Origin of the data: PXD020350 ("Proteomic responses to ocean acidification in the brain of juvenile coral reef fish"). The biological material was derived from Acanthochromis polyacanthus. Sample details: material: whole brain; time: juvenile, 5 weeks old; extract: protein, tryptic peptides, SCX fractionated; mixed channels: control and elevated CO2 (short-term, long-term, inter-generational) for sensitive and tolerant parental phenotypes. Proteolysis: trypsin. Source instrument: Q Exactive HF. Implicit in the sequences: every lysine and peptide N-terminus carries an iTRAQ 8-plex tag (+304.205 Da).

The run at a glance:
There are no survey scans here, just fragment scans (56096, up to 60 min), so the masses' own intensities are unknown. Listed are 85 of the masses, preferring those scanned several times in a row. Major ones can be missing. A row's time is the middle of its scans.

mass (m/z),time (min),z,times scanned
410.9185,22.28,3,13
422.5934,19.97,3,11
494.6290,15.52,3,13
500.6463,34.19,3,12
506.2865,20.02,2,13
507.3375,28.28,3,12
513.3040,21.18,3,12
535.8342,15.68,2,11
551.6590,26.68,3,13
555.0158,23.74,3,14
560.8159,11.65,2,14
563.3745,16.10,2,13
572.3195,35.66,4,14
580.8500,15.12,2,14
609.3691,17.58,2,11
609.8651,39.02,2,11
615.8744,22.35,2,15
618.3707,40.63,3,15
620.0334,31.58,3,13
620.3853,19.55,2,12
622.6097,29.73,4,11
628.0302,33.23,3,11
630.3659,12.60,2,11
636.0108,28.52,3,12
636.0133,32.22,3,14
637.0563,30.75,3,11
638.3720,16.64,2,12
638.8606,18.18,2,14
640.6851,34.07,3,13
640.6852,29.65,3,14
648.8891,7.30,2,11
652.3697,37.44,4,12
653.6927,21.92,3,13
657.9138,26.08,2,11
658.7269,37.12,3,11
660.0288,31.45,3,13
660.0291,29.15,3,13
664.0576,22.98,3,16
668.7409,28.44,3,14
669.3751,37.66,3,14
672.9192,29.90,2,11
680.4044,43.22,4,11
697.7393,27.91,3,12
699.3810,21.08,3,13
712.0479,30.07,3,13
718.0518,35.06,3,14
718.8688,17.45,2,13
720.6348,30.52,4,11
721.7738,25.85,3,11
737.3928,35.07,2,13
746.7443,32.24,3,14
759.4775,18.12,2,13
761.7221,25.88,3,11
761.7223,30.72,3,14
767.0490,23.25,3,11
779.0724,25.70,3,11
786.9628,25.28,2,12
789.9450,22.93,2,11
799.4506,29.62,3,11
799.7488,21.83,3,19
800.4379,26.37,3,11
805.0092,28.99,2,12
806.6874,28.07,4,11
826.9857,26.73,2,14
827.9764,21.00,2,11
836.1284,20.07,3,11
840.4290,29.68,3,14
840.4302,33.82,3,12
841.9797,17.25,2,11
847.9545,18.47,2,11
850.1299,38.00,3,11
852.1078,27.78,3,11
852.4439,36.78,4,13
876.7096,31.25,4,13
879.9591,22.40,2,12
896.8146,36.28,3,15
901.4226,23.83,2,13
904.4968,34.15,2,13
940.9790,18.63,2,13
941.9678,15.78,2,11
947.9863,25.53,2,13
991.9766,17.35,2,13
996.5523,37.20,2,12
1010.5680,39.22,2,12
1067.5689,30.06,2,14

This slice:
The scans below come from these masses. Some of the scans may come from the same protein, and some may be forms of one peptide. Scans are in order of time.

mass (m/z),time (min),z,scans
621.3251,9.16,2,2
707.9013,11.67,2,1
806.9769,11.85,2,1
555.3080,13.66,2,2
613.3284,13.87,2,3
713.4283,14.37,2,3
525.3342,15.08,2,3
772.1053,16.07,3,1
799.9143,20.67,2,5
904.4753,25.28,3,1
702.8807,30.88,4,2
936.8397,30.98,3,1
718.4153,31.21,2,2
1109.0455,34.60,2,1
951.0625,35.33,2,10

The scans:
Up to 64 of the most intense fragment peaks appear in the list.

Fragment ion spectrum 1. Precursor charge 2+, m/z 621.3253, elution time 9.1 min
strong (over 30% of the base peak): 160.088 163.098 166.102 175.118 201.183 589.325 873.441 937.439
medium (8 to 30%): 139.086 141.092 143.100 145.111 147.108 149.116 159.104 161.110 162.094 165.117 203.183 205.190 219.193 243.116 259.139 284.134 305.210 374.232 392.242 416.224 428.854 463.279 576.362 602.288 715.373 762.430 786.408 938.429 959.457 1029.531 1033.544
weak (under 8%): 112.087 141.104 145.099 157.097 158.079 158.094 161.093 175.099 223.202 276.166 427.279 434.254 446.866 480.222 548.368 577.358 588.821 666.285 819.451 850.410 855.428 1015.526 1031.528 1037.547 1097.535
Peak assignments:
175.12 → y1
276.17 → y2
480.22 → y4
666.29 → y6
850.41 → y8
392.24 → b1
463.28 → b2
576.36 → b3
762.43 → b5
819.45 → b6
158.09 → y1-17
259.14 → y2-17
416.22 → y4-64
602.29 → y6-64
715.37 → y7-64
786.41 → y8-64
548.37 → a3
589.33 → precursor-64^2+
112.09 → imm. R-17
305.21 → intact tag
Sequences that fit:
  SAIGEGM[Oxidation]TR	very high, 99%

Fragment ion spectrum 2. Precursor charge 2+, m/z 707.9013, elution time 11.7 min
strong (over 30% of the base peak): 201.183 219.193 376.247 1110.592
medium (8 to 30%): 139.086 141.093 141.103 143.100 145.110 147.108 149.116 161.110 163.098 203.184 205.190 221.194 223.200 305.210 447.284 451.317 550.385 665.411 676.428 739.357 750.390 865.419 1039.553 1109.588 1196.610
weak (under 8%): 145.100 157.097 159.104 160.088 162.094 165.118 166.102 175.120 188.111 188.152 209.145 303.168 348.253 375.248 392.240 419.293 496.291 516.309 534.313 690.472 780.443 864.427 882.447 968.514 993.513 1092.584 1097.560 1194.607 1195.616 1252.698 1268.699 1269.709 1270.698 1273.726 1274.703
Peak assignments:
550.39 → y2
665.41 → y3
780.44 → y4
968.51 → y6
1039.55 → y7
376.25 → b1
447.28 → b2
534.31 → b3
750.39 → b5
865.42 → b6
516.31 → b3-18
348.25 → a1
419.29 → a2
305.21 → intact tag
Sequences that fit:
  AASTDDKV	very high, 99%

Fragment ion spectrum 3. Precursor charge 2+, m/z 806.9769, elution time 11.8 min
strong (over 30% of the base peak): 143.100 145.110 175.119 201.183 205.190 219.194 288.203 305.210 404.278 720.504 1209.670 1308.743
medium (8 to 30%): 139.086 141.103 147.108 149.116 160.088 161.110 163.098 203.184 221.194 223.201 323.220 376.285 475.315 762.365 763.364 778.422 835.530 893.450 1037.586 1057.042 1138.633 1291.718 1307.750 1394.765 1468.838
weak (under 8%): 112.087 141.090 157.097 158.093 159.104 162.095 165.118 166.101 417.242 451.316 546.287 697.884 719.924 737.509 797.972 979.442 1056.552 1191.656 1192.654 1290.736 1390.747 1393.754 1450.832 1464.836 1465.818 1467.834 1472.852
Peak assignments:
175.12 → y1
720.50 → y3
835.53 → y4
1037.59 → y6
1138.63 → y7
1209.67 → y8
404.28 → b1
475.32 → b2
778.42 → b5
893.45 → b6
719.92 → b8^2+
158.09 → y1-17
1191.66 → y8-18
1192.65 → y8-17
376.29 → a1
797.97 → precursor-18^2+
112.09 → imm. R-17
305.21 → intact tag
Sequences that fit:
  VATSDDIKR	very high, 99%

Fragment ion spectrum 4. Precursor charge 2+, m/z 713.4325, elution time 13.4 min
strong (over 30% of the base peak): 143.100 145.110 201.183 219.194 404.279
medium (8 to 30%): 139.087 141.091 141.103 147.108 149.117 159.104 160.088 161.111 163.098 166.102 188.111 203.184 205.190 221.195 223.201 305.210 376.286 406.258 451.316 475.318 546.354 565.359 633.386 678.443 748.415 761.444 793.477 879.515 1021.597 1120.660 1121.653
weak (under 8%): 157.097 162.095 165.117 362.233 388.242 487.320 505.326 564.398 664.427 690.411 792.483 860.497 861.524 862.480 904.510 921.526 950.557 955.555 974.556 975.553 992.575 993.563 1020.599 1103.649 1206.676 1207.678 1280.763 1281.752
Peak assignments:
451.32 → y1
564.40 → y2
678.44 → y3
793.48 → y4
921.53 → y5
1020.60 → y6
406.26 → b1
505.33 → b2
633.39 → b3
748.42 → b4
975.55 → b6
904.51 → y5-17
487.32 → b2-18
305.21 → intact tag
Sequences that fit:
  TVQDNLK	high, 85%
Likely co-fragmented peptide: VAASGAVNK (2+, m/z 712.94): b2 475.32, b3 546.35, y2 565.36, y3 664.43, b5 690.41, b6 761.44, y5 792.48, y6 879.52, y7 950.56, b8 974.56, y8 1021.60

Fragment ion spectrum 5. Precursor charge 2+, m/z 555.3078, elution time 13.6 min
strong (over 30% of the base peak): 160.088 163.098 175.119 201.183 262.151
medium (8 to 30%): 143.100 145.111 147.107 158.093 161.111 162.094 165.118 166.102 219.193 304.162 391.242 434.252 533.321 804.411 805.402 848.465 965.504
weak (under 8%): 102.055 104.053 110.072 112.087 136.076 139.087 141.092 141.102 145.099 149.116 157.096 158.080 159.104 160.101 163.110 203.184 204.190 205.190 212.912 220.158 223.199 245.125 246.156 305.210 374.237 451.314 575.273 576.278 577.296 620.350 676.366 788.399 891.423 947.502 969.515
Peak assignments:
175.12 → y1
262.15 → y2
577.30 → y5
676.37 → y6
434.25 → b1
533.32 → b2
620.35 → b3
848.47 → b5
158.09 → y1-17
245.13 → y2-17
102.06 → imm. E
112.09 → imm. R-17
305.21 → intact tag
Sequences that fit:
  EVSLDSR	high, 90%

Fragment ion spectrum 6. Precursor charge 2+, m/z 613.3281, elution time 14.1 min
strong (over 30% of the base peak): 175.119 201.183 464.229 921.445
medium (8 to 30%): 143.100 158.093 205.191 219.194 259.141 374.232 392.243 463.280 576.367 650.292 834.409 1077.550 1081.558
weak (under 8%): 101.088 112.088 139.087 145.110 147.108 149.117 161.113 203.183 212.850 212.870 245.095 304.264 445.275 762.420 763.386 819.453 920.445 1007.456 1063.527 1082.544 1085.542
Relative to scan 1, the neutral mass is about 15.99 Da lighter. Shared peaks include scan 1's b1, b2, b3, b5, b6 and y1. Shifted by that mass: that scan's y4 to 464.23, y6 to 650.29, y8 to 834.41.
Peak assignments:
175.12 → y1
464.23 → y4
650.29 → y6
763.39 → y7
834.41 → y8
392.24 → b1
463.28 → b2
576.37 → b3
762.42 → b5
819.45 → b6
158.09 → y1-17
259.14 → y2-17
445.28 → b2-18
112.09 → imm. R-17
Sequences that fit:
  SAIGEGMTR	very high, 99%

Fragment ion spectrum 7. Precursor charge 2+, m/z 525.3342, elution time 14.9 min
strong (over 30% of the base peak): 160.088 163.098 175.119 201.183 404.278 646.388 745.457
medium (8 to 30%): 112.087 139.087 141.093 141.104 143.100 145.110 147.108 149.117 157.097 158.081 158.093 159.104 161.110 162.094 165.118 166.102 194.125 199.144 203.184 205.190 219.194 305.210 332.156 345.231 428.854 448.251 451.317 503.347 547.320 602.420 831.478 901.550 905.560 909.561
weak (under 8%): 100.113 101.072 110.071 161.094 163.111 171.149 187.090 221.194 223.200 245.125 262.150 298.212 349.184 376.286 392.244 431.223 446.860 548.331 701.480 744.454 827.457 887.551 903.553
Peak assignments:
175.12 → y1
262.15 → y2
349.18 → y3
448.25 → y4
547.32 → y5
646.39 → y6
404.28 → b1
503.35 → b2
602.42 → b3
701.48 → b4
158.09 → y1-17
245.13 → y2-17
332.16 → y3-17
431.22 → y4-17
376.29 → a1
298.21 → internal VVV
112.09 → imm. R-17
305.21 → intact tag
Sequences that fit:
  VVVVSSR	very high, 99%

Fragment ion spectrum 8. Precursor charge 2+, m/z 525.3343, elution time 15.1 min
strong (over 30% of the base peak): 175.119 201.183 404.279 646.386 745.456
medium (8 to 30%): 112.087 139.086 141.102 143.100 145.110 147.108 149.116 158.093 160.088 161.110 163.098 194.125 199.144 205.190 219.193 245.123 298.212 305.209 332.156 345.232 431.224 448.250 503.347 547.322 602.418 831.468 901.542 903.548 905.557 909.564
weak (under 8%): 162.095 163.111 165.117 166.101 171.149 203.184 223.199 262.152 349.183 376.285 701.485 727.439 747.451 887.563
Same precursor as scan 7 and at about the same time. Shared peaks include that scan's b3, b4, y1, y2, y3, y4, y5 and y6.
Peak assignments:
175.12 → y1
262.15 → y2
349.18 → y3
448.25 → y4
547.32 → y5
646.39 → y6
404.28 → b1
503.35 → b2
602.42 → b3
701.49 → b4
158.09 → y1-17
245.12 → y2-17
332.16 → y3-17
431.22 → y4-17
376.29 → a1
298.21 → internal VVV
112.09 → imm. R-17
Sequences that fit:
  VVVVSSR	very high, 99%

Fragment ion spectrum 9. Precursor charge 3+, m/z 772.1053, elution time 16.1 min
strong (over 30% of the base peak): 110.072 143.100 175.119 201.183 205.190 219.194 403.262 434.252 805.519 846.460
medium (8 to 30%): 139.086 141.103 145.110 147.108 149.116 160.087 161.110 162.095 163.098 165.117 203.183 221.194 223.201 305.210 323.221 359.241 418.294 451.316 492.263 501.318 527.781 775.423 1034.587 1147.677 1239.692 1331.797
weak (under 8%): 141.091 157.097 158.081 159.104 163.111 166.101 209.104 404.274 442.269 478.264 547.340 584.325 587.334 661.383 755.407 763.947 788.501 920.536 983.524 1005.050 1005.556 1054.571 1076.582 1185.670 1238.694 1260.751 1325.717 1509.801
Peak assignments:
175.12 → y1
805.52 → y4
403.26 → y4^2+
920.54 → y5
1034.59 → y6
1147.68 → y7
1260.75 → y8
1331.80 → y9
434.25 → b1
547.34 → b2
661.38 → b3
775.42 → b4
846.46 → b5
983.52 → b6
492.26 → b6^2+
1054.57 → b7
527.78 → b7^2+
584.33 → b8^2+
1509.80 → b11
755.41 → b11^2+
788.50 → y4-17
110.07 → imm. H
305.21 → intact tag
Sequences that fit:
  EINNAHAILNDPTKR	very high, 99%

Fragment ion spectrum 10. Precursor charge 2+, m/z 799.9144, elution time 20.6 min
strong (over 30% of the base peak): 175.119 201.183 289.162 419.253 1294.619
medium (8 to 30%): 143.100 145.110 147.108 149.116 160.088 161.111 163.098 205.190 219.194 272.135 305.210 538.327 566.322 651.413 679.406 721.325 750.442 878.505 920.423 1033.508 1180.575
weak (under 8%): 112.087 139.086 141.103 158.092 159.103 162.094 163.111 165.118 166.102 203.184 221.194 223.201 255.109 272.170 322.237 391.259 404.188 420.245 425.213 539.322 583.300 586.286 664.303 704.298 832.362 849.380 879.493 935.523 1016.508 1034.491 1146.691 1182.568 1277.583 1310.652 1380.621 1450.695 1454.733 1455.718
Peak assignments:
175.12 → y1
289.16 → y2
404.19 → y3
664.30 → y5
721.33 → y6
849.38 → y7
920.42 → y8
1033.51 → y9
1180.58 → y10
419.25 → b1
566.32 → b2
679.41 → b3
750.44 → b4
878.51 → b5
935.52 → b6
1310.65 → b9
158.09 → y1-17
272.14 → y2-17
704.30 → y6-17
832.36 → y7-17
391.26 → a1
538.33 → a2
651.41 → a3
112.09 → imm. R-17
305.21 → intact tag
Sequences that fit:
  NFIAQGPYDNR	very high, 99%

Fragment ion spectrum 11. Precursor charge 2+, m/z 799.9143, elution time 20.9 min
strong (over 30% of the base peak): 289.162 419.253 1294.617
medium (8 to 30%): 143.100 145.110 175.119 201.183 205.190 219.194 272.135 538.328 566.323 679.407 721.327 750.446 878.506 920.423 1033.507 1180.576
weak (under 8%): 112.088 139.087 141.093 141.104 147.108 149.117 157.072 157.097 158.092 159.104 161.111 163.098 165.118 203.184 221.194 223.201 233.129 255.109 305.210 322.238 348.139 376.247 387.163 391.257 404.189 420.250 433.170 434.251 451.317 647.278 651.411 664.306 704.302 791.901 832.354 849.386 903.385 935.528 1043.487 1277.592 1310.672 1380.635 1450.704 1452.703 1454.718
Same precursor as scan 10 and at about the same time. The peaks in common include that scan's y2, y3, y5, y6, y7, y8, y9 and y10.
Peak assignments:
175.12 → y1
289.16 → y2
404.19 → y3
664.31 → y5
721.33 → y6
849.39 → y7
920.42 → y8
1033.51 → y9
1180.58 → y10
419.25 → b1
566.32 → b2
679.41 → b3
750.45 → b4
878.51 → b5
935.53 → b6
1310.67 → b9
158.09 → y1-17
272.14 → y2-17
387.16 → y3-17
647.28 → y5-17
704.30 → y6-17
832.35 → y7-17
391.26 → a1
538.33 → a2
651.41 → a3
433.17 → internal GPYD
112.09 → imm. R-17
305.21 → intact tag
Sequences that fit:
  NFIAQGPYDNR	very high, 99%

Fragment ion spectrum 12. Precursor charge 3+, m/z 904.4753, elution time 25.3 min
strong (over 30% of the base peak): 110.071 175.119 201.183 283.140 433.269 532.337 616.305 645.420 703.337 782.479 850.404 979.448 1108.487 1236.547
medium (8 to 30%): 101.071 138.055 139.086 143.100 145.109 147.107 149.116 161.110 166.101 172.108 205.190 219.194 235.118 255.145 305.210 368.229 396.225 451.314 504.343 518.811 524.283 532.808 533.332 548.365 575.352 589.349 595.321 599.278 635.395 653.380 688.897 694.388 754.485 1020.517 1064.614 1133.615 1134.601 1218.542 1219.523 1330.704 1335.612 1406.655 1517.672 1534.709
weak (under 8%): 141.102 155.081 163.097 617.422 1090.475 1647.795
Peak assignments:
175.12 → y1
616.31 → y5
703.34 → y6
850.40 → y7
979.45 → y8
1108.49 → y9
1236.55 → y10
1335.61 → y11
1406.66 → y12
1534.71 → y13
1647.80 → y14
433.27 → b1
532.34 → b2
645.42 → b3
782.48 → b4
1064.61 → b7
532.81 → b7^2+
589.35 → b8^2+
653.38 → b9^2+
688.90 → b10^2+
599.28 → y5-17
1090.48 → y9-18
1218.54 → y10-18
1219.52 → y10-17
1517.67 → y13-17
504.34 → a2
617.42 → a3
754.49 → a4
155.08 → internal PG
235.12 → internal HP
283.14 → internal PGQ
396.23 → internal PGQI
524.28 → internal PGQIQ
595.32 → internal PGQIQA
101.07 → imm. Q
110.07 → imm. H
305.21 → intact tag
Sequences that fit:
  QVIHPGQIQAVQEEFSPSQER	very high, 99%

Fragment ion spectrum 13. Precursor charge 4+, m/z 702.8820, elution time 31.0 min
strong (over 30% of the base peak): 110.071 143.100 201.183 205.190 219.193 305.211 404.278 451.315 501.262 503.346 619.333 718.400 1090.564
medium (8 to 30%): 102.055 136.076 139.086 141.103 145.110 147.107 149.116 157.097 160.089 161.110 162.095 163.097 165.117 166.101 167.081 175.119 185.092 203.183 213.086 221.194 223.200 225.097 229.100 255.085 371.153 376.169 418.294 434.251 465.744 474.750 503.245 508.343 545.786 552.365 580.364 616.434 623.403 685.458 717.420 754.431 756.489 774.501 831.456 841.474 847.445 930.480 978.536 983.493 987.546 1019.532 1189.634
Peak assignments:
451.32 → y1
580.36 → y2
717.42 → y3
831.46 → y4
987.55 → y6
404.28 → b1
503.35 → b2
616.43 → b3
774.50 → b5
685.46 → b4-18
756.49 → b5-18
371.15 → internal PSAD
376.17 → internal PMF
102.06 → imm. E
110.07 → imm. H
305.21 → intact tag
Sequences that fit:
  VVISAPSADAPMFVMGVNHEK as its M+1 isotope	high, 90%

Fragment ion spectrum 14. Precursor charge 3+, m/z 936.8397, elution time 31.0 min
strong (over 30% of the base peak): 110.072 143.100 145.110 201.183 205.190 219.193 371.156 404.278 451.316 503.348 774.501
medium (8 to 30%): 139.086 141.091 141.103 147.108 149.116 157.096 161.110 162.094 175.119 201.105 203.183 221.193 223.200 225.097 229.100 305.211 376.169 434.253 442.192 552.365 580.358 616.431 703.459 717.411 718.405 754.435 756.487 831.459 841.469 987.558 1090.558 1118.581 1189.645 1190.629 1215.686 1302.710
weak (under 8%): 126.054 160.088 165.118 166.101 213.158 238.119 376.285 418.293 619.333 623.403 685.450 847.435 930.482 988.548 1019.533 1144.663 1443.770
Peak assignments:
451.32 → y1
580.36 → y2
717.41 → y3
831.46 → y4
987.56 → y6
1118.58 → y7
404.28 → b1
503.35 → b2
616.43 → b3
703.46 → b4
774.50 → b5
1144.66 → b9
1215.69 → b10
1443.77 → b12
685.45 → b4-18
756.49 → b5-18
376.29 → a1
371.16 → internal PSAD
376.17 → internal PMF
442.19 → internal PSADA
110.07 → imm. H
305.21 → intact tag
Sequences that fit:
  VVISAPSADAPMFVMGVNHEK as its M+1 isotope	very high, 99%

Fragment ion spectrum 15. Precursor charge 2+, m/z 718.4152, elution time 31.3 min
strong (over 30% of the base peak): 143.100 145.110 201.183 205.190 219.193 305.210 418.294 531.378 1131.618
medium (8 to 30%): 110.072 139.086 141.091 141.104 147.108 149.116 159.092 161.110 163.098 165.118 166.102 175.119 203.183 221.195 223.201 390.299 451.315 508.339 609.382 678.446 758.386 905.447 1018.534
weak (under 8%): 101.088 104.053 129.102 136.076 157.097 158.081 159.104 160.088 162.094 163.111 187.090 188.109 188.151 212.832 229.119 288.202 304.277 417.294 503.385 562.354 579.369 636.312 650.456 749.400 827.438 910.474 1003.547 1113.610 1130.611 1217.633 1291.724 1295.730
Peak assignments: no ion series assigned
Sequences that fit: no reliable match

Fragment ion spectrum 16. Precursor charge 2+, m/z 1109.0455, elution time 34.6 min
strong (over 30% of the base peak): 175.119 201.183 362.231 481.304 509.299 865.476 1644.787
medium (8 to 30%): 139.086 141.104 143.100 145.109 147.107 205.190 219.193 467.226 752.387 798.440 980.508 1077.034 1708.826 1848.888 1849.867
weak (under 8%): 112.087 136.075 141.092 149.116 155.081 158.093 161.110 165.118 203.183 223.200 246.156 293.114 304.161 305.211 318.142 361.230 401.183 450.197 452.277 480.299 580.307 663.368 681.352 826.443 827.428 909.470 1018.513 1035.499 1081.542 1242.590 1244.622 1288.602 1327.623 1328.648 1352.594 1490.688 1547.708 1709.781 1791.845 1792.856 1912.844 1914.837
Peak assignments:
175.12 → y1
304.16 → y2
467.23 → y3
580.31 → y4
681.35 → y5
752.39 → y6
865.48 → y7
980.51 → y8
1081.54 → y9
1244.62 → y10
362.23 → b1
509.30 → b2
663.37 → b4
826.44 → b5
1352.59 → b9
158.09 → y1-17
450.20 → y3-17
1644.79 → y14-64
1791.85 → y15-64
909.47 → b6-64
481.30 → a2
798.44 → a5
155.08 → internal PG
293.11 → internal YE
318.14 → internal PGY
112.09 → imm. R-17
136.08 → imm. Y
305.21 → intact tag
1792.86 → y15-64 isotope
Sequences that fit:
  GFPGYM[Oxidation]YTDLATIYER	very high, 99%

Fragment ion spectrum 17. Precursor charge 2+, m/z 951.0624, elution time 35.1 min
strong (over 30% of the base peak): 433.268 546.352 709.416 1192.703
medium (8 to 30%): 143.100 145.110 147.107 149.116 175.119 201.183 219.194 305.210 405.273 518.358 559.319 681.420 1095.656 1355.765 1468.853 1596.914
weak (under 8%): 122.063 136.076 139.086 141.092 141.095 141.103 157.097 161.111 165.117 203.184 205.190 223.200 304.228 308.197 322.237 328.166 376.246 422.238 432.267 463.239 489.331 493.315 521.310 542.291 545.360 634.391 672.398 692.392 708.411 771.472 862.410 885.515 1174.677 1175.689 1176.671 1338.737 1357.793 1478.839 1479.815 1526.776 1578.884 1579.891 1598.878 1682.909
Peak assignments:
175.12 → y1
559.32 → y5
672.40 → y6
771.47 → y7
885.52 → y8
1095.66 → y10
1192.70 → y11
1355.77 → y12
1468.85 → y13
433.27 → b1
546.35 → b2
709.42 → b3
542.29 → y5-17
1175.69 → y11-17
1338.74 → y12-17
692.39 → b3-17
405.27 → a1
518.36 → a2
681.42 → a3
308.20 → internal PPI
422.24 → internal PPIN
521.31 → internal PPINV
634.39 → internal PPINVL
136.08 → imm. Y
305.21 → intact tag
Sequences that fit:
  QIYPPINVLPSLSR	very high, 99%

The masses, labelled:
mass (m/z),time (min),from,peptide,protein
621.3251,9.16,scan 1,SAIGEGM[Oxidation]TR,Vacuolar proton pump subunit B (A0A3Q1FJP8)
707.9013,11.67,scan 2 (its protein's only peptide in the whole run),AASTDDKV,Proteolipid protein 2 (A0A3Q1G5Y5) (rests on one peptide)
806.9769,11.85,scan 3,VATSDDIKR,DnaJ homolog subfamily C member 5 (A0A3Q1EI89)
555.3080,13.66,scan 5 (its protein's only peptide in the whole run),EVSLDSR,Regulator of G protein signaling 20 (A0A3Q1G081) (rests on one peptide)
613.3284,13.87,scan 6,SAIGEGMTR,Vacuolar proton pump subunit B (A0A3Q1FJP8)
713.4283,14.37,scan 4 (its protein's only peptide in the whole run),TVQDNLK,Mesothelin-like protein (A0A3Q1EDG4) (rests on one peptide)
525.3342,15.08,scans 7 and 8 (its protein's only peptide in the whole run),VVVVSSR,Si:ch211-107o10.3 (A0A3Q1GKV5) (rests on one peptide)
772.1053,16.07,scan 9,EINNAHAILNDPTKR,DnaJ homolog subfamily C member 5 (A0A3Q1EI89)
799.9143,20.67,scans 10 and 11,NFIAQGPYDNR,Vacuolar proton pump subunit B (A0A3Q1FJP8)
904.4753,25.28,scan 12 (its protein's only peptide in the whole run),QVIHPGQIQAVQEEFSPSQER,Citrate lyase beta like (A0A3Q1GTZ0) (rests on one peptide)
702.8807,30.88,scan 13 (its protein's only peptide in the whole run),VVISAPSADAPMFVMGVNHEK as its M+1 isotope,Glyceraldehyde-3-phosphate dehydrogenase (A0A3Q1FBW9) (rests on one peptide)
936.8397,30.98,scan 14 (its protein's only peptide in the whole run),VVISAPSADAPMFVMGVNHEK as its M+1 isotope,Glyceraldehyde-3-phosphate dehydrogenase (A0A3Q1FBW9) (rests on one peptide)
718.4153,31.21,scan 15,unknown,-
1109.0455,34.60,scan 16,GFPGYM[Oxidation]YTDLATIYER,Vacuolar proton pump subunit B (A0A3Q1FJP8)
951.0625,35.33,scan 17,QIYPPINVLPSLSR,Vacuolar proton pump subunit B (A0A3Q1FJP8)

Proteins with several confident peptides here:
- Scans 1, 6, 10, 11, 16 and 17: 4 peptides of Vacuolar proton pump subunit B (A0A3Q1FJP8). These scans cover residues 313-328, 378-391, 395-403 and 452-462 of its 503 residues.
- Scans 3 and 9: 2 peptides of DnaJ homolog subfamily C member 5 (A0A3Q1EI89). These scans cover residues 26-34 and 60-74 of its 199 residues.